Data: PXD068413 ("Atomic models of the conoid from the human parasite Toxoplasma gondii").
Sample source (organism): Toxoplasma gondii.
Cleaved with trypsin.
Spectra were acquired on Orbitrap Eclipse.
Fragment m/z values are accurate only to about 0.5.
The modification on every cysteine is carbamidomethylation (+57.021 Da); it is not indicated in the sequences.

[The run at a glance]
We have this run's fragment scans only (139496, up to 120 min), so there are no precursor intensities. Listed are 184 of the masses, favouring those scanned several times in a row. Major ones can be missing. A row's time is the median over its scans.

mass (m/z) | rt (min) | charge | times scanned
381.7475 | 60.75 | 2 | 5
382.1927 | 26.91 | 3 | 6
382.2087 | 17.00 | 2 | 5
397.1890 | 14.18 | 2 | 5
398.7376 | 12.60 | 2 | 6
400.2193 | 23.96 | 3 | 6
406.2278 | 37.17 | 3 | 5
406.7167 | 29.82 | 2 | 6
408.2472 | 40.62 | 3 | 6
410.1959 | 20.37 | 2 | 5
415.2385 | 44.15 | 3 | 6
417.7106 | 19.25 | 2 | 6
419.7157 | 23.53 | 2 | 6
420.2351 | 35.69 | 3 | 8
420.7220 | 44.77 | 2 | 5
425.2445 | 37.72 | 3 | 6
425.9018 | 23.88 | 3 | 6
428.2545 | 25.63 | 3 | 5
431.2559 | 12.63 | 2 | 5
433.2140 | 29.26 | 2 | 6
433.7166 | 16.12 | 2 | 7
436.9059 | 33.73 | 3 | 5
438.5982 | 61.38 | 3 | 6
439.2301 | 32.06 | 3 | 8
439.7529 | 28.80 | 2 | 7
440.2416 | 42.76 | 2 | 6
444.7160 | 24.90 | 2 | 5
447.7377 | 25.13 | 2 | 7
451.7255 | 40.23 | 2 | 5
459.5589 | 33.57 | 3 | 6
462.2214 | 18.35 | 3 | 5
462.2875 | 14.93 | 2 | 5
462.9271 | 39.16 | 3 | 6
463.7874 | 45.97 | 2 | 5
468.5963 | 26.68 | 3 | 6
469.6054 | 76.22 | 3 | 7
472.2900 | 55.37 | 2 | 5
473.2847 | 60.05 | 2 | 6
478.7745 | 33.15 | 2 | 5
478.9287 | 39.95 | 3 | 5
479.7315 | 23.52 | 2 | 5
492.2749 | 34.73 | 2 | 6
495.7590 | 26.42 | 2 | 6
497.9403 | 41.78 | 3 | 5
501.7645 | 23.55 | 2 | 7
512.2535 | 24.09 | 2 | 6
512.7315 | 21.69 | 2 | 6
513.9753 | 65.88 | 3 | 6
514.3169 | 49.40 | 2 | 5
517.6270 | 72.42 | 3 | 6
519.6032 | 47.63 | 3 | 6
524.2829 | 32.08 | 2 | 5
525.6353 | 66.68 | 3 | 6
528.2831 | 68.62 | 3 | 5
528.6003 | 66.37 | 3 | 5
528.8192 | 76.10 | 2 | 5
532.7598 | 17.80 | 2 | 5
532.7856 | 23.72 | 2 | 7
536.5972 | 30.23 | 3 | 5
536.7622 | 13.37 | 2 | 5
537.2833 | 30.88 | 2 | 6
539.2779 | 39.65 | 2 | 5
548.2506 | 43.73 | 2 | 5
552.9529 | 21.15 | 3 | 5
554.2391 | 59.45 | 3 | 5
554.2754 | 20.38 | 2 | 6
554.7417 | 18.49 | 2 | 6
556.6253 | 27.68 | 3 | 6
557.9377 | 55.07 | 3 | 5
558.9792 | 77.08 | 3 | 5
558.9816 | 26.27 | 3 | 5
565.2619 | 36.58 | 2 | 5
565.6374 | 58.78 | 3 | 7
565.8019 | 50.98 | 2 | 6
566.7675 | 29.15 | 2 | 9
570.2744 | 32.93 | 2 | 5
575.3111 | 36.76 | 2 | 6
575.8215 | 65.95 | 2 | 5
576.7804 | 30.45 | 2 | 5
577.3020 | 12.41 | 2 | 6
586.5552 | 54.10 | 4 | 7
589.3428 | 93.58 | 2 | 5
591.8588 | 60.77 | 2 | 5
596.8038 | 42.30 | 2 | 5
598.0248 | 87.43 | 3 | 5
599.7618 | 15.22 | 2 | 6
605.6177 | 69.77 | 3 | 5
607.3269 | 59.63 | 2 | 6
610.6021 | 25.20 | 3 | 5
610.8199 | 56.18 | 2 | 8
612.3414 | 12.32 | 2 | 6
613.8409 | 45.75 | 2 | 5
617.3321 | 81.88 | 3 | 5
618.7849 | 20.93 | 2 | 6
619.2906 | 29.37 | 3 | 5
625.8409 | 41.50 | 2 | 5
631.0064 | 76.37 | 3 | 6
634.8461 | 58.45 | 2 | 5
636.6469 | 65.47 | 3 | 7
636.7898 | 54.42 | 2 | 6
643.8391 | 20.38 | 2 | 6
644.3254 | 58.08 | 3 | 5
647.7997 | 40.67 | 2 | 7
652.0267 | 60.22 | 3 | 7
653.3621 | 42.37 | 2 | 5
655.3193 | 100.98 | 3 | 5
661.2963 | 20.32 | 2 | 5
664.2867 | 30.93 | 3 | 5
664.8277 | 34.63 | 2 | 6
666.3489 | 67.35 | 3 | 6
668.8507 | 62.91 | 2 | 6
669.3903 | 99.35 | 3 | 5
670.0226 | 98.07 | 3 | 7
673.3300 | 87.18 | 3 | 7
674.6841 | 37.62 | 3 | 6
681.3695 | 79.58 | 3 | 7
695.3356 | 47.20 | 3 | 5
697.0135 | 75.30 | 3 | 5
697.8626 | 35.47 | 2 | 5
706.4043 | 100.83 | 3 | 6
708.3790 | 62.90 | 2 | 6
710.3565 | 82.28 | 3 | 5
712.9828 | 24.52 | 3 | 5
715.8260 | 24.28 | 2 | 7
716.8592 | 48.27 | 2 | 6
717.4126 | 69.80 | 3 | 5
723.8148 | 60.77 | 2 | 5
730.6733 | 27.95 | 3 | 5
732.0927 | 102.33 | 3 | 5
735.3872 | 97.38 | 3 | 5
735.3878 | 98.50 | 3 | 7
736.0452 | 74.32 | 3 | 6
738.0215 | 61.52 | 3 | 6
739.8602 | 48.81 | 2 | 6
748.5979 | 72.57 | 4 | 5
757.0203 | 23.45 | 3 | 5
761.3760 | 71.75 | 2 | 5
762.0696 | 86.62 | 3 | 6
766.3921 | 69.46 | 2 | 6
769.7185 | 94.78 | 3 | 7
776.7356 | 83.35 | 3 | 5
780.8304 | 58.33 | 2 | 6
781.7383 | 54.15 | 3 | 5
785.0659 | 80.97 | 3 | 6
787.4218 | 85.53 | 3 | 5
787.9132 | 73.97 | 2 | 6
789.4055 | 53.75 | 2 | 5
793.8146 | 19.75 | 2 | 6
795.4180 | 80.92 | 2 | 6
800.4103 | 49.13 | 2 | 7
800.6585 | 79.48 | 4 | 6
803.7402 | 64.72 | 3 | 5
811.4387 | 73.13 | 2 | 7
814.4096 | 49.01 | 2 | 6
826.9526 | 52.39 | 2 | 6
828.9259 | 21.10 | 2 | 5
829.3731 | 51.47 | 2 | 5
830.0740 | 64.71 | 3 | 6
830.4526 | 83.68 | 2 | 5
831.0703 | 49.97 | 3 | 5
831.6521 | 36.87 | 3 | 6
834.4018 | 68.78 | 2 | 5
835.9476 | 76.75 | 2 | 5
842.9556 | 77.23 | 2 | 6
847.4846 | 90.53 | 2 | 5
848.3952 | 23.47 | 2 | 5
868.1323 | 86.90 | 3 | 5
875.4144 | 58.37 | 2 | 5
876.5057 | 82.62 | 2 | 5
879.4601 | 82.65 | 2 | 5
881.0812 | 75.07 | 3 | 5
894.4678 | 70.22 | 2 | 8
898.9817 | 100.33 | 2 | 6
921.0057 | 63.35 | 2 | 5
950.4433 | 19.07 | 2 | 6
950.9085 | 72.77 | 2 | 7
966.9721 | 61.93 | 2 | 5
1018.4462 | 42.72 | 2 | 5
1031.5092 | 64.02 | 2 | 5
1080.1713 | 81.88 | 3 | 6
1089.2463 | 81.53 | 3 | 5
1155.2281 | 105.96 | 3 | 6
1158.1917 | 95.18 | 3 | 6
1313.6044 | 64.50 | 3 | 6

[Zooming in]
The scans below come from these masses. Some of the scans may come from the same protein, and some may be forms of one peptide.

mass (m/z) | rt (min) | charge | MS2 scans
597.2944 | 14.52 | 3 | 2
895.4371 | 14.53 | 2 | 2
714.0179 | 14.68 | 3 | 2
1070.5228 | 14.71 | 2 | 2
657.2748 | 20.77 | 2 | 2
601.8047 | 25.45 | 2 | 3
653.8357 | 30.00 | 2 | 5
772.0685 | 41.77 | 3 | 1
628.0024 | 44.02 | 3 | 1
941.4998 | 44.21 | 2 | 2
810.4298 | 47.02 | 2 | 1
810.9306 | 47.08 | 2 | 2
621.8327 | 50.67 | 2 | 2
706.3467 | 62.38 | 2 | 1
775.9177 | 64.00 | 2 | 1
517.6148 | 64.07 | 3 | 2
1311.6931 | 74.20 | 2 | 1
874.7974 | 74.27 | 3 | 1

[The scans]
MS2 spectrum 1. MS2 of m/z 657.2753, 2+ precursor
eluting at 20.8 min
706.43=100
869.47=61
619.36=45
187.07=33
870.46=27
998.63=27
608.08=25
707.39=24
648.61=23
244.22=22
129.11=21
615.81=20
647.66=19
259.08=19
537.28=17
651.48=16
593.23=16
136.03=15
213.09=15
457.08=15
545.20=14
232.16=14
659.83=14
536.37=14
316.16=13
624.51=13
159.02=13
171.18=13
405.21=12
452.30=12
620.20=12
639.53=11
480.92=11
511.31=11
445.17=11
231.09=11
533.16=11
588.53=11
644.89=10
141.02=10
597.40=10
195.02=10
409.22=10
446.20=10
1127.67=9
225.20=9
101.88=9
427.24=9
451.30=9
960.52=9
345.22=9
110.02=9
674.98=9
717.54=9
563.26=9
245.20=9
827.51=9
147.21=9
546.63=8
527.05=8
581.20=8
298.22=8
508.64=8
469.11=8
Peak assignments:
m/z 232.16: y2
m/z 345.22: y3
m/z 619.36: y6
m/z 706.43: y7
m/z 869.47: y8
m/z 998.63: y9
m/z 1127.67: y10
m/z 187.07: b2
m/z 316.16: b3
m/z 445.17: b4
m/z 298.22: b3-H2O
m/z 427.24: b4-H2O
m/z 648.61: precursor-H2O++
m/z 136.03: imm(Y)
m/z 620.20: y6 iso1
m/z 707.39: y7 iso1
m/z 870.46: y8 iso1
Candidate sequences:
1. GEEEYSGGCIGR 99%

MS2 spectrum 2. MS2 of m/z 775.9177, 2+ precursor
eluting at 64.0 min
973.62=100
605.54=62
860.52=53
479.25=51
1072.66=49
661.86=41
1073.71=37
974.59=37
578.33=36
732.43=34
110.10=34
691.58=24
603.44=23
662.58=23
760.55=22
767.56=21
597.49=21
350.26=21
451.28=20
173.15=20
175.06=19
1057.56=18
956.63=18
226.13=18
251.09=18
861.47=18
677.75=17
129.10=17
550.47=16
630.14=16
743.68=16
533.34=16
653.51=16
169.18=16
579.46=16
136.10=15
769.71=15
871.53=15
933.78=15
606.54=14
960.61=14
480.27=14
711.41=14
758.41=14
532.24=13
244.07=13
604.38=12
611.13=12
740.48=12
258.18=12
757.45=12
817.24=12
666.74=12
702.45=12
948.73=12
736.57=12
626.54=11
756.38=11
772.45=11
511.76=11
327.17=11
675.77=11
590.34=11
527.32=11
Peak assignments:
m/z 175.06: y1
m/z 532.24: y5
m/z 603.44: y6
m/z 732.43: y7
m/z 860.52: y8
m/z 973.62: y9
m/z 1072.66: y10
m/z 605.54: y11++
m/z 661.86: y12++
m/z 479.25: b4
m/z 578.33: b5
m/z 691.58: b6
m/z 948.73: b8
m/z 451.28: a4
m/z 550.47: a5
m/z 110.10: imm(H)
m/z 480.27: b4 iso1
m/z 579.46: b5 iso1
m/z 861.47: y8 iso1
m/z 974.59: y9 iso1
m/z 1073.71: y10 iso1
Candidate sequences:
1. LDLHVLQEAAASQR 99%

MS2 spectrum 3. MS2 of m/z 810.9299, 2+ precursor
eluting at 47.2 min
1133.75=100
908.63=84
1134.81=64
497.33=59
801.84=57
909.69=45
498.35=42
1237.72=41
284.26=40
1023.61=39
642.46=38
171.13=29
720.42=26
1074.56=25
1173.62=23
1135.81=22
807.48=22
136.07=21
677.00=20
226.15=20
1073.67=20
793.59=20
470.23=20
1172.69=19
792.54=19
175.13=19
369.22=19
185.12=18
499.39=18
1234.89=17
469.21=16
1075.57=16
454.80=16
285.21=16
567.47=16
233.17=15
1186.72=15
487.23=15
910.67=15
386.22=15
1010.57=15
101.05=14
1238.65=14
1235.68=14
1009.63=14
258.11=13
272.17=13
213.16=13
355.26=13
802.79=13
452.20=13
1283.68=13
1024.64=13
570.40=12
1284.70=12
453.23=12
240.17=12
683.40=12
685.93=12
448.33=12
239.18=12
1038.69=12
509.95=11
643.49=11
Peak assignments:
m/z 175.13: y1
m/z 272.17: y2
m/z 570.40: y5
m/z 683.40: y6
m/z 908.63: y8
m/z 454.80: y8++
m/z 1133.75: y10
m/z 1234.89: y11
m/z 258.11: b2
m/z 386.22: b3
m/z 487.23: b4
m/z 240.17: b2-H2O
m/z 369.22: b3-NH3
m/z 469.21: b4-H2O
m/z 470.23: b4-NH3
m/z 101.05: a1
m/z 567.47: y10++ or b5-NH3
m/z 801.84: precursor-H2O++
m/z 909.69: y8 iso1
m/z 1134.81: y10 iso1
Candidate sequences:
1. QEQTPQPQLGQLPR picked at isotope +1 99%

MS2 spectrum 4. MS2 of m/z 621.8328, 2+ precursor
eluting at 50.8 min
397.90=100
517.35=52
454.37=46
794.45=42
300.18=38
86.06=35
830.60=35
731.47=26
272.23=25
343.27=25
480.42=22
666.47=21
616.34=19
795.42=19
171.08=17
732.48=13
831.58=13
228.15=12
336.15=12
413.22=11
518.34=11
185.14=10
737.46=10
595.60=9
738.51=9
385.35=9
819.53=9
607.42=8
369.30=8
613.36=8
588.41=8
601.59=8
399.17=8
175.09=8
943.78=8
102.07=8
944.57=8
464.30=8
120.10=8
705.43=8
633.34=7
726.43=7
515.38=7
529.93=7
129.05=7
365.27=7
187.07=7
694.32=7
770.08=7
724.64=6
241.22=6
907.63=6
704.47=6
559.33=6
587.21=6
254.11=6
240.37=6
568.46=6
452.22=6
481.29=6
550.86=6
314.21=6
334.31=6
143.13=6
Peak assignments:
m/z 517.35: y5
m/z 616.34: y6
m/z 731.47: y7
m/z 830.60: y8
m/z 171.08: b2
m/z 300.18: b3
m/z 413.22: b4
m/z 726.43: b7
m/z 129.05: y1-H2O
m/z 143.13: a2
m/z 272.23: a3
m/z 385.35: a4
m/z 518.34: y5 iso1
m/z 732.48: y7 iso1
m/z 831.58: y8 iso1
Candidate sequences:
1. LGEIVDVPGESK 99%

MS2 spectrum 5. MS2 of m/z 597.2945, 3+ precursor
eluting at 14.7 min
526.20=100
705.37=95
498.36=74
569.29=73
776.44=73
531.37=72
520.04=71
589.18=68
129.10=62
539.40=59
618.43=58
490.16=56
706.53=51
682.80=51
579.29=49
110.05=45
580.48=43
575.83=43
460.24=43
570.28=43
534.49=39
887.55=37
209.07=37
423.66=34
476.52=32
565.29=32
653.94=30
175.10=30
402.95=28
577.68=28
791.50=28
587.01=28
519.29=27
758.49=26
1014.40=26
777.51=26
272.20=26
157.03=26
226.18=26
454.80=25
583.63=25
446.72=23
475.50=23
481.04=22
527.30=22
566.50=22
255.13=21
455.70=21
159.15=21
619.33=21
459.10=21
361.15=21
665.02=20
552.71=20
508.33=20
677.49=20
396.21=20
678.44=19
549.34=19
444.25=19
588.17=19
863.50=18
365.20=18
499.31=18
Peak assignments:
m/z 175.10: y1
m/z 272.20: y2
m/z 460.24: y4
m/z 531.37: y5
m/z 618.43: y6
m/z 705.37: y7
m/z 776.44: y8
m/z 863.50: y9
m/z 519.29: y11++
m/z 226.18: b4++
m/z 565.29: b5
m/z 1014.40: b10
m/z 587.01: b12++
m/z 758.49: y8-H2O
m/z 534.49: b11-H2O++
m/z 110.05: imm(H)
m/z 619.33: y6 iso1
m/z 706.53: y7 iso1
m/z 777.51: y8 iso1
Candidate sequences:
1. LLHSNSTSSSASSASTPR 99%

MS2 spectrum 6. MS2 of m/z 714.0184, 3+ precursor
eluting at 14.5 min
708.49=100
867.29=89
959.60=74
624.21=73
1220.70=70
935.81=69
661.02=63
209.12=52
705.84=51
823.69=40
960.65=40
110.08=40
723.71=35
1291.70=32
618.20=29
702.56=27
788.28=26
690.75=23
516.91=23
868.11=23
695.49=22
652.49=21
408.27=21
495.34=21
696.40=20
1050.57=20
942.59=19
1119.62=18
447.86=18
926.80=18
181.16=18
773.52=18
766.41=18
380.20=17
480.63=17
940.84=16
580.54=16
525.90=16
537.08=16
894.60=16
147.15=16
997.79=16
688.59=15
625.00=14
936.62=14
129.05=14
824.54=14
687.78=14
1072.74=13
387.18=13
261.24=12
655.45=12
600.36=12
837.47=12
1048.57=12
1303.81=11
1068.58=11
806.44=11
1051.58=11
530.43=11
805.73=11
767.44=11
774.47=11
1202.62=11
Peak assignments:
m/z 147.15: y1
m/z 261.24: y2
m/z 530.43: y5
m/z 773.52: y7
m/z 959.60: y9
m/z 480.63: y9++
m/z 1072.74: y10
m/z 537.08: y10++
m/z 580.54: y11++
m/z 1303.81: y13
m/z 652.49: y13++
m/z 723.71: y15++
m/z 788.28: y16++
m/z 823.69: y17++
m/z 867.29: y18++
m/z 935.81: y19++
m/z 690.75: y21+++
m/z 408.27: b4
m/z 495.34: b5
m/z 695.49: b7
m/z 766.41: b8
m/z 837.47: b9
m/z 894.60: b10
m/z 447.86: b10++
m/z 1068.58: b12
m/z 940.84: b20++
m/z 997.79: b21++
m/z 942.59: y9-NH3
m/z 1050.57: b12-H2O
m/z 1220.70: b14-H2O
m/z 525.90: y16+++ or b12-H2O++
m/z 624.21: y12++ or y19+++
m/z 708.49: precursor-H2O+++
m/z 110.08: imm(H)
m/z 767.44: b8 iso1
m/z 774.47: y7 iso1
m/z 960.65: y9 iso1
m/z 1051.58: b12-H2O iso1
Candidate sequences:
1. AAQHSAEAAGSSLGESRPATNK 99%

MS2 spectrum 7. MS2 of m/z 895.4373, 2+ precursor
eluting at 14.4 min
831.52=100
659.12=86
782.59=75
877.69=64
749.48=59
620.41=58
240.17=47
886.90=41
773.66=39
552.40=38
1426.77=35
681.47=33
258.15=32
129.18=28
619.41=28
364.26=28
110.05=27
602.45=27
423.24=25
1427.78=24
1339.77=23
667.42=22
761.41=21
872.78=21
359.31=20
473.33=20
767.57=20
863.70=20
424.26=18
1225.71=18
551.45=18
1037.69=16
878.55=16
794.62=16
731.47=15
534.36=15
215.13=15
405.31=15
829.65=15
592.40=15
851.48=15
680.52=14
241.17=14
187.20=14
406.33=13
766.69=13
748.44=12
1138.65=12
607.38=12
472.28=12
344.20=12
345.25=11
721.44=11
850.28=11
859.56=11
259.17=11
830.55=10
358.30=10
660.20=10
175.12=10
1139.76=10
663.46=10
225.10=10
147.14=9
Peak assignments:
m/z 175.12: y1
m/z 863.70: y9
m/z 1037.69: y11
m/z 1138.65: y12
m/z 1225.71: y13
m/z 1339.77: y14
m/z 1426.77: y15
m/z 782.59: y16++
m/z 364.26: b3
m/z 773.66: y16-H2O++
m/z 423.24: a4 or y9-H2O++
m/z 886.90: precursor-H2O++
m/z 110.05: imm(H)
m/z 1139.76: y12 iso1
m/z 1427.78: y15 iso1
Candidate sequences:
1. LLHSNSTSSSASSASTPR 90%

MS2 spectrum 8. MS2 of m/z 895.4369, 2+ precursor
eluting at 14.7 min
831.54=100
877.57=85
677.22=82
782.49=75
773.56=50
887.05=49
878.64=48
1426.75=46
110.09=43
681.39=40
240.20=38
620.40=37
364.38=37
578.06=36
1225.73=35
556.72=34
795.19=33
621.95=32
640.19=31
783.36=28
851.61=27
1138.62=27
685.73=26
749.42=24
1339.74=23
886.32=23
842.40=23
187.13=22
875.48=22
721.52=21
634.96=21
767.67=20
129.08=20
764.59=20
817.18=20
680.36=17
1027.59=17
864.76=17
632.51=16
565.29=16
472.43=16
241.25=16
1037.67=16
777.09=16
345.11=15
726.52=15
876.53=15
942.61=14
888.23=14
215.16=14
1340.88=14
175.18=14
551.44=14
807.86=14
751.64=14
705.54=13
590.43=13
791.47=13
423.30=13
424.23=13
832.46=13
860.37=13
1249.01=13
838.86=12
Same precursor as scan 7 and at about the same time. Recurring here: that scan's b3, y1, y11, y12, y13, y14, y15 and y16++.
Peak assignments:
m/z 175.18: y1
m/z 705.54: y7
m/z 1037.67: y11
m/z 1138.62: y12
m/z 1225.73: y13
m/z 1339.74: y14
m/z 1426.75: y15
m/z 782.49: y16++
m/z 364.38: b3
m/z 565.29: b5
m/z 423.30: a4 or y9-H2O++
m/z 110.09: imm(H)
m/z 1340.88: y14 iso1
Candidate sequences:
1. LLHSNSTSSSASSASTPR 99%

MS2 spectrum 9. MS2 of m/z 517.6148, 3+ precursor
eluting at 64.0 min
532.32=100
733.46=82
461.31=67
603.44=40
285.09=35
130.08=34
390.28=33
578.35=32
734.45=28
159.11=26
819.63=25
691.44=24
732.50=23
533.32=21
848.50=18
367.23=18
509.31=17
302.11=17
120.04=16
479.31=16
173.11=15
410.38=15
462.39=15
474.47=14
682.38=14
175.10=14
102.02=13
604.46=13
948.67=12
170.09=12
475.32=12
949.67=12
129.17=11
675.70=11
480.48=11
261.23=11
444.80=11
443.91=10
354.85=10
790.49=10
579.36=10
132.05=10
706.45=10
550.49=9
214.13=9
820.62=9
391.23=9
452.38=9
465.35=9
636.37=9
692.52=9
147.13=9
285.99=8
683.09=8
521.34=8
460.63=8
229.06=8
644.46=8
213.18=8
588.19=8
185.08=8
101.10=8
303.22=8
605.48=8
The same neutral mass as scan 2, at another charge and at about the same time. Shared peaks include scan 2's b4, b5, b6, b8, y1, y5, y6 and y7.
Peak assignments:
m/z 175.10: y1
m/z 390.28: y3
m/z 461.31: y4
m/z 532.32: y5
m/z 603.44: y6
m/z 732.50: y7
m/z 479.31: b4
m/z 578.35: b5
m/z 691.44: b6
m/z 819.63: b7
m/z 410.38: b7++
m/z 948.67: b8
m/z 391.23: y3 iso1
m/z 462.39: y4 iso1
m/z 533.32: y5 iso1
m/z 579.36: b5 iso1
m/z 604.46: y6 iso1
m/z 692.52: b6 iso1
m/z 820.62: b7 iso1
Candidate sequences:
1. LDLHVLQEAAASQR 99%

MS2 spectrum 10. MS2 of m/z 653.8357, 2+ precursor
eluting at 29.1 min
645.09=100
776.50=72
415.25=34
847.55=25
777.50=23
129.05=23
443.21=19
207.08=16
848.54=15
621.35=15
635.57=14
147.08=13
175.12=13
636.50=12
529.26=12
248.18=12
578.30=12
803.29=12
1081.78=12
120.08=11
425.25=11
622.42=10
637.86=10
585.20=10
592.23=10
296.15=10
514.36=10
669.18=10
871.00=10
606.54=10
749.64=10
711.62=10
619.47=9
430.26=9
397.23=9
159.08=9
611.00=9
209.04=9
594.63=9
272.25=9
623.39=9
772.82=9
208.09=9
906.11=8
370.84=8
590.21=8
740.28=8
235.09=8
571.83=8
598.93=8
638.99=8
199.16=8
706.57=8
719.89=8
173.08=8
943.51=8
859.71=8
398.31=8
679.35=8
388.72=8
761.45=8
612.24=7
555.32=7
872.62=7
Peak assignments:
m/z 147.08: y1
m/z 248.18: y2
m/z 592.23: y6
m/z 679.35: y7
m/z 776.50: y8
m/z 388.72: y8++
m/z 847.55: y9
m/z 1081.78: y11
m/z 129.05: y1-H2O
m/z 415.25: y9-H2O++
m/z 209.04: b2-NH3
m/z 296.15: b3-NH3
m/z 443.21: b4-NH3
m/z 514.36: b5-NH3
m/z 872.62: b9-NH3
m/z 943.51: b10-NH3
m/z 645.09: precursor-H2O++
m/z 120.08: imm(F)
m/z 777.50: y8 iso1
m/z 848.54: y9 iso1
Candidate sequences:
1. QPSFAPSSSAVTK 99%

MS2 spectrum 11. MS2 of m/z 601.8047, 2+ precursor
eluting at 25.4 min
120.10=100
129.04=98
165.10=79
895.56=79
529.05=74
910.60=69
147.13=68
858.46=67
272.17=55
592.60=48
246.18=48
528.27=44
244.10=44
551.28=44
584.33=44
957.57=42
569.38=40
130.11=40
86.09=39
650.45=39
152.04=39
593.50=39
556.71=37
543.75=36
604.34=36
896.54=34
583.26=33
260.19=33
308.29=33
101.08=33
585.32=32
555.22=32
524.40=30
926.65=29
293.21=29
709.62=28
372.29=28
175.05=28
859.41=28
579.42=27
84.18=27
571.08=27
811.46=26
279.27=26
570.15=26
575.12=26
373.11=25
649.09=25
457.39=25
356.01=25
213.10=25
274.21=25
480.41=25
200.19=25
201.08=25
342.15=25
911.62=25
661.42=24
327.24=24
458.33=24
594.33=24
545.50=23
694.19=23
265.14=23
Peak assignments:
m/z 147.13: y1
m/z 246.18: y2
m/z 709.62: y6
m/z 895.56: y8
m/z 528.27: y9++
m/z 308.29: b2
m/z 858.46: b7
m/z 957.57: b8
m/z 327.24: y3-H2O
m/z 592.60: precursor-H2O++
m/z 86.09: imm(L/I)
m/z 859.41: b7 iso1
m/z 896.54: y8 iso1
Candidate sequences:
1. FCADHNLVVK 99%

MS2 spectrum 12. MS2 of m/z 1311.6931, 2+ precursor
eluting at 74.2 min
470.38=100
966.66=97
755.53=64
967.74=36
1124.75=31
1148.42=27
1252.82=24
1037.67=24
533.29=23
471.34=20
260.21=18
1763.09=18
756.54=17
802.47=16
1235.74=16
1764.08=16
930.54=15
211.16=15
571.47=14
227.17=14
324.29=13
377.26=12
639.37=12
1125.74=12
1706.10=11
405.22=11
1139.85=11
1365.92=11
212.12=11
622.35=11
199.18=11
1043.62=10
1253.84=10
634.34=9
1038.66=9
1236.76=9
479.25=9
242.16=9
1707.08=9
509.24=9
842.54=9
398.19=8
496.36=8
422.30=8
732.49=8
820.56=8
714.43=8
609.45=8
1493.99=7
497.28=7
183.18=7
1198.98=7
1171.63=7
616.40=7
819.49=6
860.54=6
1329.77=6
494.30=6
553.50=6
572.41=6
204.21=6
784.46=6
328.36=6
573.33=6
Peak assignments:
m/z 260.21: y2
m/z 470.38: y4
m/z 571.47: y5
m/z 755.53: y7
m/z 966.66: y9
m/z 1037.67: y10
m/z 1124.75: y11
m/z 1252.82: y12
m/z 1365.92: y13
m/z 1493.99: y14
m/z 1706.10: y16
m/z 1763.09: y17
m/z 1148.42: y22++
m/z 1198.98: y23++
m/z 227.17: b2
m/z 328.36: b3
m/z 732.49: b7
m/z 860.54: b8
m/z 553.50: y5-H2O
m/z 1235.74: y12-NH3
m/z 494.30: b5-H2O
m/z 714.43: b7-H2O
m/z 842.54: b8-H2O
m/z 199.18: a2
m/z 471.34: y4 iso1
m/z 572.41: y5 iso1
m/z 756.54: y7 iso1
m/z 967.74: y9 iso1
m/z 1038.66: y10 iso1
m/z 1125.74: y11 iso1
m/z 1236.76: y12-NH3 iso1
m/z 1253.84: y12 iso1
m/z 1707.08: y16 iso1
m/z 1764.08: y17 iso1
Candidate sequences:
1. LLTPSGYQGPDQIQSAPNPSTPIIK 99%

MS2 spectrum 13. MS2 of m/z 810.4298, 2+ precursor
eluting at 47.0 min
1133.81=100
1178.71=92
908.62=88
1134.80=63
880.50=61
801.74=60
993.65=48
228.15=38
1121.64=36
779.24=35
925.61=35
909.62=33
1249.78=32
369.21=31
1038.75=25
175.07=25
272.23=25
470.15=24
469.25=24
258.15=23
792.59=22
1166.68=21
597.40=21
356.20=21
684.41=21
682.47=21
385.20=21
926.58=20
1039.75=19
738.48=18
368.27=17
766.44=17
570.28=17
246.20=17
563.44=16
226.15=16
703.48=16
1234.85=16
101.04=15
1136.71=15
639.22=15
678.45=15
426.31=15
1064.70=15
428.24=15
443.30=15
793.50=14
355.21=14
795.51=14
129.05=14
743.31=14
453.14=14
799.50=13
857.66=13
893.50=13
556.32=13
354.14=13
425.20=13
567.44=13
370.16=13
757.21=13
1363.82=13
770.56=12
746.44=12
Peak assignments:
m/z 175.07: y1
m/z 272.23: y2
m/z 385.20: y3
m/z 570.28: y5
m/z 908.62: y8
m/z 1133.81: y10
m/z 1234.85: y11
m/z 746.44: y13++
m/z 258.15: b2
m/z 369.21: b3-NH3
m/z 469.25: b4-H2O
m/z 470.15: b4-NH3
m/z 101.04: a1
m/z 556.32: a5
m/z 684.41: a6
m/z 368.27: y3-NH3 or b3-H2O
m/z 567.44: y10++ or b5-NH3
m/z 801.74: precursor-H2O++
m/z 909.62: y8 iso1
m/z 1134.80: y10 iso1
Candidate sequences:
1. QEQTPQPQLGQLPR 99%

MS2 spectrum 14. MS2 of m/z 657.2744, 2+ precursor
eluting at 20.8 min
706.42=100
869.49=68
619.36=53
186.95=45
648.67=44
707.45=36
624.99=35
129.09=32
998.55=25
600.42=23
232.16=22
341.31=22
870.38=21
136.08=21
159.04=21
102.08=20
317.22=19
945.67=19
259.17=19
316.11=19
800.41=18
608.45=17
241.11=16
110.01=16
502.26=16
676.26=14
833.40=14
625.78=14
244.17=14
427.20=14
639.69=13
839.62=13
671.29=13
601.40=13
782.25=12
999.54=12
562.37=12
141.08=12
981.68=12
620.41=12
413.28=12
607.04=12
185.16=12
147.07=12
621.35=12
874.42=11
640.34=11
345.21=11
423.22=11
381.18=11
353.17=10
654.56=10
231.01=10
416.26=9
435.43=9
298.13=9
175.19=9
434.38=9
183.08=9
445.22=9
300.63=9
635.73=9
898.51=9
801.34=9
Same precursor as scan 1 and at about the same time. Recurring here: that scan's b3, b4, y2, y3, y6, y7, y8 and y9.
Peak assignments:
m/z 175.19: y1
m/z 232.16: y2
m/z 345.21: y3
m/z 562.37: y5
m/z 619.36: y6
m/z 706.42: y7
m/z 869.49: y8
m/z 435.43: y8++
m/z 998.55: y9
m/z 186.95: b2
m/z 316.11: b3
m/z 445.22: b4
m/z 298.13: b3-H2O
m/z 427.20: b4-H2O
m/z 648.67: precursor-H2O++
m/z 136.08: imm(Y)
m/z 620.41: y6 iso1
m/z 707.45: y7 iso1
m/z 870.38: y8 iso1
m/z 999.54: y9 iso1
Candidate sequences:
1. GEEEYSGGCIGR 99%

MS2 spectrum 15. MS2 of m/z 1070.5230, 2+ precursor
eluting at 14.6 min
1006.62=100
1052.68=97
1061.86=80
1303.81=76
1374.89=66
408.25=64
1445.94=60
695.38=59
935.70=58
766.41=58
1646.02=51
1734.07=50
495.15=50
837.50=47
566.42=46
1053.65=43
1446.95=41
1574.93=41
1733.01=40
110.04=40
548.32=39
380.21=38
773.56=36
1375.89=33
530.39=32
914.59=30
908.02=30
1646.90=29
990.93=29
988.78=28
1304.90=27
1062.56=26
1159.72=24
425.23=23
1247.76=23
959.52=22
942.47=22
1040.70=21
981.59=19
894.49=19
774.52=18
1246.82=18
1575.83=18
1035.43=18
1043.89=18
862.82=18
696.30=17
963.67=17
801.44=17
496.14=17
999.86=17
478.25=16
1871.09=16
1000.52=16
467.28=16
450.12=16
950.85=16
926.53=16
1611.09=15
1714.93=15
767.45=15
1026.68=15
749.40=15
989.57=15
Same neutral mass as scan 6, in a different charge state and at about the same time. Shared peaks include that scan's b8, b9, b10, y5, y7, y9, y13 and y19++.
Peak assignments:
m/z 530.39: y5
m/z 773.56: y7
m/z 959.52: y9
m/z 1159.72: y11
m/z 1246.82: y12
m/z 1303.81: y13
m/z 1374.89: y14
m/z 1445.94: y15
m/z 1574.93: y16
m/z 1646.02: y17
m/z 1733.01: y18
m/z 935.70: y19++
m/z 999.86: y20++
m/z 1035.43: y21++
m/z 408.25: b4
m/z 495.15: b5
m/z 566.42: b6
m/z 695.38: b7
m/z 766.41: b8
m/z 837.50: b9
m/z 894.49: b10
m/z 981.59: b11
m/z 1611.09: b17
m/z 942.47: y9-NH3
m/z 1714.93: y18-H2O
m/z 478.25: b5-NH3
m/z 548.32: b6-H2O
m/z 749.40: b8-NH3
m/z 963.67: b11-H2O
m/z 467.28: a5
m/z 1040.70: a12
m/z 1061.86: precursor-H2O++
m/z 110.04: imm(H)
m/z 496.14: b5 iso1
m/z 696.30: b7 iso1
m/z 767.45: b8 iso1
m/z 774.52: y7 iso1
m/z 1304.90: y13 iso1
m/z 1375.89: y14 iso1
m/z 1446.95: y15 iso1
m/z 1575.83: y16 iso1
m/z 1646.90: y17 iso1
m/z 1734.07: y18 iso1
Candidate sequences:
1. AAQHSAEAAGSSLGESRPATNK 99%

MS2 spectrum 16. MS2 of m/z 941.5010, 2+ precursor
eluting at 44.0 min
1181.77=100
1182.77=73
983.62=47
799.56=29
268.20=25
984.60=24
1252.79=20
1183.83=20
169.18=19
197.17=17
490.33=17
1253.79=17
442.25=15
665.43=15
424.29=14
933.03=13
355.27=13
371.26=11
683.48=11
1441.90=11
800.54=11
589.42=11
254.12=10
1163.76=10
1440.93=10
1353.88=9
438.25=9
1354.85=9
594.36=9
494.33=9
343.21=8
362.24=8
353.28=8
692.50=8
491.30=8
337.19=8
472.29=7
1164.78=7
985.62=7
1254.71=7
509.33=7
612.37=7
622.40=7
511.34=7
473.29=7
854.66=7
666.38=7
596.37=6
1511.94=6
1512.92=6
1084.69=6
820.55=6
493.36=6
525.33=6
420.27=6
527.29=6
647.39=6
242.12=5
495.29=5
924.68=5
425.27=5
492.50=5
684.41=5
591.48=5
Peak assignments:
m/z 362.24: y3
m/z 490.33: y4
m/z 589.42: y5
m/z 799.56: y7
m/z 983.62: y9
m/z 1084.69: y10
m/z 1181.77: y11
m/z 591.48: y11++
m/z 1252.79: y12
m/z 1353.88: y13
m/z 1440.93: y14
m/z 1511.94: y15
m/z 854.66: y17++
m/z 371.26: b4
m/z 442.25: b5
m/z 472.29: y4-H2O
m/z 1163.76: y11-H2O
m/z 254.12: b3-H2O
m/z 353.28: b4-H2O
m/z 424.29: b5-H2O
m/z 511.34: b6-H2O
m/z 612.37: b7-H2O
m/z 683.48: b8-H2O
m/z 343.21: a4
m/z 800.54: y7 iso1
m/z 984.60: y9 iso1
m/z 1182.77: y11 iso1
m/z 1253.79: y12 iso1
m/z 1354.85: y13 iso1
m/z 1441.90: y14 iso1
m/z 1512.92: y15 iso1
Candidate sequences:
1. SSPVASTAPTPSPLVQSQK 99%

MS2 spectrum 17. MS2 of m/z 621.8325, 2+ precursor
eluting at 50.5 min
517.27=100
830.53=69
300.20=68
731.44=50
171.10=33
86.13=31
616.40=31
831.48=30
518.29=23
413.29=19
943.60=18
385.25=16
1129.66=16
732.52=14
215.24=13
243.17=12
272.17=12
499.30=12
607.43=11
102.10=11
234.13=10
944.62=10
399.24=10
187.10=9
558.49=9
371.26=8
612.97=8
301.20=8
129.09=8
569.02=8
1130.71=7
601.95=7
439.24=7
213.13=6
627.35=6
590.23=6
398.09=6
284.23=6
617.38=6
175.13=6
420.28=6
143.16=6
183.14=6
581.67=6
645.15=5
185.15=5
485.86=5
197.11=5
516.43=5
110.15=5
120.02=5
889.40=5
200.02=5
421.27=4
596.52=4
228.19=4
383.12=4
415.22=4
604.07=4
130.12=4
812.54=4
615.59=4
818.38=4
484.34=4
The same precursor as scan 4 and at about the same time. The peaks in common include that scan's b2, b3, b4, y5, y6, y7 and y8.
Peak assignments:
m/z 234.13: y2
m/z 420.28: y4
m/z 517.27: y5
m/z 616.40: y6
m/z 731.44: y7
m/z 830.53: y8
m/z 943.60: y9
m/z 1129.66: y11
m/z 171.10: b2
m/z 300.20: b3
m/z 413.29: b4
m/z 627.35: b6
m/z 129.09: y1-H2O
m/z 499.30: y5-H2O
m/z 812.54: y8-H2O
m/z 143.16: a2
m/z 272.17: a3
m/z 385.25: a4
m/z 484.34: a5
m/z 612.97: precursor-H2O++
m/z 518.29: y5 iso1
m/z 617.38: y6 iso1
m/z 732.52: y7 iso1
m/z 831.48: y8 iso1
m/z 944.62: y9 iso1
m/z 1130.71: y11 iso1
Candidate sequences:
1. LGEIVDVPGESK 99%

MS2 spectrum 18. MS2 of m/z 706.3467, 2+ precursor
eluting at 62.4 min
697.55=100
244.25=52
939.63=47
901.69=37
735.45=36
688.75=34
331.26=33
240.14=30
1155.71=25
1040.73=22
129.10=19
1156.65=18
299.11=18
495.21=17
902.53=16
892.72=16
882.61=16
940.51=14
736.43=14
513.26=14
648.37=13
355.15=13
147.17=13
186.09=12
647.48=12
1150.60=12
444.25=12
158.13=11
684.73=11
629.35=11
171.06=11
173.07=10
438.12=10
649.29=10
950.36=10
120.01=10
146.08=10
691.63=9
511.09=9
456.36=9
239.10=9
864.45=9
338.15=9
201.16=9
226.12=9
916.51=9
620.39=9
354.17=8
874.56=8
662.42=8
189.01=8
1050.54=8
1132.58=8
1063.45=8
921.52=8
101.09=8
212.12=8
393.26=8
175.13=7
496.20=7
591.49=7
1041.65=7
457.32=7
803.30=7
Peak assignments:
m/z 147.17: y1
m/z 244.25: y2
m/z 331.26: y3
m/z 444.25: y4
m/z 591.49: y5
m/z 648.37: y6
m/z 735.45: y7
m/z 882.61: y8
m/z 939.63: y9
m/z 1040.73: y10
m/z 1155.71: y11
m/z 129.10: y1-H2O
m/z 226.12: y2-H2O
m/z 864.45: y8-H2O
m/z 921.52: y9-H2O
m/z 239.10: b2-H2O
m/z 240.14: b2-NH3
m/z 354.17: b3-H2O
m/z 355.15: b3-NH3
m/z 456.36: b4-NH3
m/z 513.26: b5-NH3
m/z 803.30: b8-H2O
m/z 950.36: b9-H2O
m/z 1063.45: b10-H2O
m/z 1150.60: b11-H2O
m/z 101.09: a1
m/z 697.55: precursor-H2O++
m/z 120.01: imm(F)
m/z 736.43: y7 iso1
m/z 940.51: y9 iso1
m/z 1041.65: y10 iso1
m/z 1156.65: y11 iso1
Candidate sequences:
1. QQDTGFSGFLSPK 99%

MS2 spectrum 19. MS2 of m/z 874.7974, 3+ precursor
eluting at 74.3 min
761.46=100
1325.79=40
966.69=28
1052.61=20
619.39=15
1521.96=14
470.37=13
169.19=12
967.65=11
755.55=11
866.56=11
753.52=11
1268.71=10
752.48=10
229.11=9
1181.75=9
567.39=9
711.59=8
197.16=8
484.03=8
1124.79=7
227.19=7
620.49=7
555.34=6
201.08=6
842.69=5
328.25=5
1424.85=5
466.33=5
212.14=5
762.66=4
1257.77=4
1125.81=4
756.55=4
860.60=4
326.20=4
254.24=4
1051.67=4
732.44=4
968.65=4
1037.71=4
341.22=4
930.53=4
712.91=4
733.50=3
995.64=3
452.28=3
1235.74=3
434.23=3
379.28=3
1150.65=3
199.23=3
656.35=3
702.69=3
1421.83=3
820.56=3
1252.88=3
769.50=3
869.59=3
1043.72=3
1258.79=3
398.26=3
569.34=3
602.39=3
The same neutral mass as scan 12, in a different charge state and at about the same time. Shared peaks include scan 12's b7, b8, y4, y7, y9, y10, y11 and y12.
Peak assignments:
m/z 470.37: y4
m/z 755.55: y7
m/z 869.59: y8
m/z 966.69: y9
m/z 484.03: y9++
m/z 1037.71: y10
m/z 1124.79: y11
m/z 1252.88: y12
m/z 227.19: b2
m/z 328.25: b3
m/z 569.34: b6
m/z 732.44: b7
m/z 860.60: b8
m/z 1257.77: b12
m/z 1235.74: y12-NH3
m/z 199.23: a2
m/z 756.55: y7 iso1
m/z 967.65: y9 iso1
m/z 1258.79: b12 iso1
Candidate sequences:
1. LLTPSGYQGPDQIQSAPNPSTPIIK 99%

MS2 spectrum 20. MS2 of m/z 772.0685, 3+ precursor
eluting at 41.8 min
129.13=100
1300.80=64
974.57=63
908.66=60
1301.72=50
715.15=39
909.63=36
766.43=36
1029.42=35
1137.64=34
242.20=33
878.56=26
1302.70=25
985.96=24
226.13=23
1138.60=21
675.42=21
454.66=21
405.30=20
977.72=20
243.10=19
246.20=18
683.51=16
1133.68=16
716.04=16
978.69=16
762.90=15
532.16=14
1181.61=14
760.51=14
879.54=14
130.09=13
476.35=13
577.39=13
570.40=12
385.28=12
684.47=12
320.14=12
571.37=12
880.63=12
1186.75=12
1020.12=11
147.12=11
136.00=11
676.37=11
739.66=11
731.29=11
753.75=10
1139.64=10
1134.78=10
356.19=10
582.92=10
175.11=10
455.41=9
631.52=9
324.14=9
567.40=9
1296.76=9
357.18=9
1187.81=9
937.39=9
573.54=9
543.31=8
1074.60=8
Against scan 13, this peptide measures about 694.34 Da heavier. Shared peaks include that scan's y1, y3, y5, y8 and y10.
Peak assignments:
m/z 175.11: y1
m/z 385.28: y3
m/z 570.40: y5
m/z 683.51: y6
m/z 908.66: y8
m/z 1133.68: y10
m/z 567.40: y10++
m/z 937.39: y16++
m/z 985.96: y17++
m/z 1029.42: y18++
m/z 1181.61: b10
m/z 766.43: precursor-H2O+++
m/z 909.63: y8 iso1
m/z 1134.78: y10 iso1
Candidate sequences:
1. QESPPRQEQTPQPQLGQLPR 99%

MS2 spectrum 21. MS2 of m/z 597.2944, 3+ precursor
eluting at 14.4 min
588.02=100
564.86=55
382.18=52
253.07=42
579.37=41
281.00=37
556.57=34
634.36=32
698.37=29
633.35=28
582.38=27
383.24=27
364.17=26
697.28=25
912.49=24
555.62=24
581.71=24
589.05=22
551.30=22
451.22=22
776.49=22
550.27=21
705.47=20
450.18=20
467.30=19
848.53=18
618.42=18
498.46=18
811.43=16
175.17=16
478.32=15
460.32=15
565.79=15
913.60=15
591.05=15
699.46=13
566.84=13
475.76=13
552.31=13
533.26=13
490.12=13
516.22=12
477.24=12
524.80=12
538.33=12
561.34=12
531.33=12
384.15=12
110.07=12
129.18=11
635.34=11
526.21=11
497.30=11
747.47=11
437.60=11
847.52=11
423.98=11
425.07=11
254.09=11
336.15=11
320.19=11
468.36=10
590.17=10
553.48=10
Same precursor as scan 5 and at about the same time. Recurring here: scan 5's y1, y4, y5, y6 and y8.
Peak assignments:
m/z 175.17: y1
m/z 460.32: y4
m/z 531.33: y5
m/z 618.42: y6
m/z 776.49: y8
m/z 475.76: y10++
m/z 364.17: b3
m/z 451.22: b4
m/z 634.36: b6-H2O
m/z 336.15: a3
m/z 110.07: imm(H)
m/z 635.34: b6-H2O iso1
Candidate sequences:
1. LLHSNSTSSSASSASTPR 99%

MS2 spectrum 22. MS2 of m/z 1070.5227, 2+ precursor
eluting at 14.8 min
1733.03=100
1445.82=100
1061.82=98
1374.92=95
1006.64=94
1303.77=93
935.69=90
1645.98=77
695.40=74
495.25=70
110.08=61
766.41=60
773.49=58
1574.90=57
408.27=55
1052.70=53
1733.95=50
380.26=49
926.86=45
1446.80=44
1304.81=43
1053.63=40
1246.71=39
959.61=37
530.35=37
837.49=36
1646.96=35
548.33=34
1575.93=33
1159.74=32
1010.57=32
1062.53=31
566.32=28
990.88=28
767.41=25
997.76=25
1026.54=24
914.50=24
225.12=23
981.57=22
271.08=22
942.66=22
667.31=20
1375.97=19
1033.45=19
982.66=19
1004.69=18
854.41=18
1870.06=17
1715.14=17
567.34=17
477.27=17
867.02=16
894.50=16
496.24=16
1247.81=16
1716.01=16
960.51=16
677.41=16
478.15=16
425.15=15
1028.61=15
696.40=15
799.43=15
The same precursor as scan 15 and at about the same time. Recurring here: that scan's y12, y13, y14, y15, y16, y17, y18 and y19++.
Peak assignments:
m/z 530.35: y5
m/z 773.49: y7
m/z 959.61: y9
m/z 1159.74: y11
m/z 1246.71: y12
m/z 1303.77: y13
m/z 1374.92: y14
m/z 1445.82: y15
m/z 1574.90: y16
m/z 1645.98: y17
m/z 1733.03: y18
m/z 867.02: y18++
m/z 1870.06: y19
m/z 935.69: y19++
m/z 271.08: b3
m/z 408.27: b4
m/z 495.25: b5
m/z 566.32: b6
m/z 695.40: b7
m/z 766.41: b8
m/z 837.49: b9
m/z 894.50: b10
m/z 981.57: b11
m/z 854.41: b18++
m/z 997.76: b21++
m/z 477.27: b5-H2O
m/z 548.33: b6-H2O
m/z 677.41: b7-H2O
m/z 380.26: a4
m/z 667.31: a7
m/z 1061.82: precursor-H2O++
m/z 110.08: imm(H)
m/z 496.24: b5 iso1
m/z 696.40: b7 iso1
m/z 767.41: b8 iso1
m/z 960.51: y9 iso1
m/z 1247.81: y12 iso1
m/z 1304.81: y13 iso1
m/z 1375.97: y14 iso1
m/z 1446.80: y15 iso1
m/z 1575.93: y16 iso1
m/z 1646.96: y17 iso1
m/z 1733.95: y18 iso1
Candidate sequences:
1. AAQHSAEAAGSSLGESRPATNK 99%

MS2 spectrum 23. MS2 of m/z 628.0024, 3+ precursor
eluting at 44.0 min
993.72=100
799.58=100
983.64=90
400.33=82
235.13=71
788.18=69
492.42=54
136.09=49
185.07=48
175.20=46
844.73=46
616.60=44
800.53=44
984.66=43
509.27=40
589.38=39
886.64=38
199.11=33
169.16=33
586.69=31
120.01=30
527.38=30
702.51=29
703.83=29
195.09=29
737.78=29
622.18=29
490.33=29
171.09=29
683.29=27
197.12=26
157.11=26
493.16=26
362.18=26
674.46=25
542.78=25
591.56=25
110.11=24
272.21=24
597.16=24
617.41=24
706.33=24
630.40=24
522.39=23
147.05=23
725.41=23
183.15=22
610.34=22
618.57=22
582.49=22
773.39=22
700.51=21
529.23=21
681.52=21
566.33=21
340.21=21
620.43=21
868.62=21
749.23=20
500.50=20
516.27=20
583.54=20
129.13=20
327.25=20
Same neutral mass as scan 16, in a different charge state and at about the same time. Shared peaks include that scan's y3, y4, y5, y7, y9 and y11++.
Peak assignments:
m/z 362.18: y3
m/z 490.33: y4
m/z 589.38: y5
m/z 702.51: y6
m/z 799.58: y7
m/z 886.64: y8
m/z 983.64: y9
m/z 492.42: y9++
m/z 591.56: y11++
m/z 175.20: b2
m/z 272.21: b3
m/z 529.23: b6
m/z 630.40: b7
m/z 157.11: b2-H2O
m/z 147.05: y1 or a2
m/z 868.62: b18++ or y8-H2O
m/z 622.18: precursor-H2O+++
m/z 800.53: y7 iso1
m/z 984.66: y9 iso1
Candidate sequences:
1. SSPVASTAPTPSPLVQSQK 99%

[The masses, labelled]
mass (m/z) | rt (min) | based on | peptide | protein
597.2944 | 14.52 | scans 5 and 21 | LLHSNSTSSSASSASTPR | KH domain protein (S8GMW2)
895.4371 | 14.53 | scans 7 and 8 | LLHSNSTSSSASSASTPR | KH domain protein (S8GMW2)
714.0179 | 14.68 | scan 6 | AAQHSAEAAGSSLGESRPATNK | KH domain protein (S8GMW2)
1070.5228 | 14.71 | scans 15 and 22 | AAQHSAEAAGSSLGESRPATNK | KH domain protein (S8GMW2)
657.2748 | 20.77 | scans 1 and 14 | GEEEYSGGCIGR | KH domain protein (S8GMW2)
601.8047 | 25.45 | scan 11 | FCADHNLVVK | KH domain protein (S8GMW2)
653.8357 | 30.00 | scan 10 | QPSFAPSSSAVTK | KH domain protein (S8GMW2)
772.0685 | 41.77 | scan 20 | QESPPRQEQTPQPQLGQLPR | KH domain protein (S8GMW2)
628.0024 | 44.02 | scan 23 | SSPVASTAPTPSPLVQSQK | KH domain protein (S8GMW2)
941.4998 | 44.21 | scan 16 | SSPVASTAPTPSPLVQSQK | KH domain protein (S8GMW2)
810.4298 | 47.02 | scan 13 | QEQTPQPQLGQLPR | KH domain protein (S8GMW2)
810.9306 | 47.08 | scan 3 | QEQTPQPQLGQLPR picked at isotope +1 | KH domain protein (S8GMW2)
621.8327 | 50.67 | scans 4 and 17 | LGEIVDVPGESK | KH domain protein (S8GMW2)
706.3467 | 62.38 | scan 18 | QQDTGFSGFLSPK | KH domain protein (S8GMW2)
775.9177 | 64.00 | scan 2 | LDLHVLQEAAASQR | KH domain protein (S8GMW2)
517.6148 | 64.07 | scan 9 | LDLHVLQEAAASQR | KH domain protein (S8GMW2)
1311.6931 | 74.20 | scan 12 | LLTPSGYQGPDQIQSAPNPSTPIIK | KH domain protein (S8GMW2)
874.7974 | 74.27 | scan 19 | LLTPSGYQGPDQIQSAPNPSTPIIK | KH domain protein (S8GMW2)

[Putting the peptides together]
- Scans 1, 2, 3, 4, 5, 6, 7, 8, 9, 10, 11, 12, 13, 14, 15, 16, 17, 18, 19, 20, 21, 22 and 23: 12 peptides of KH domain protein (TGME49_280370, S8GMW2). These scans cover residues 4-16, 50-81, 102-121, 192-209, 215-226, 262-287, 374-395, 401-425 and 454-463 of its 665 residues.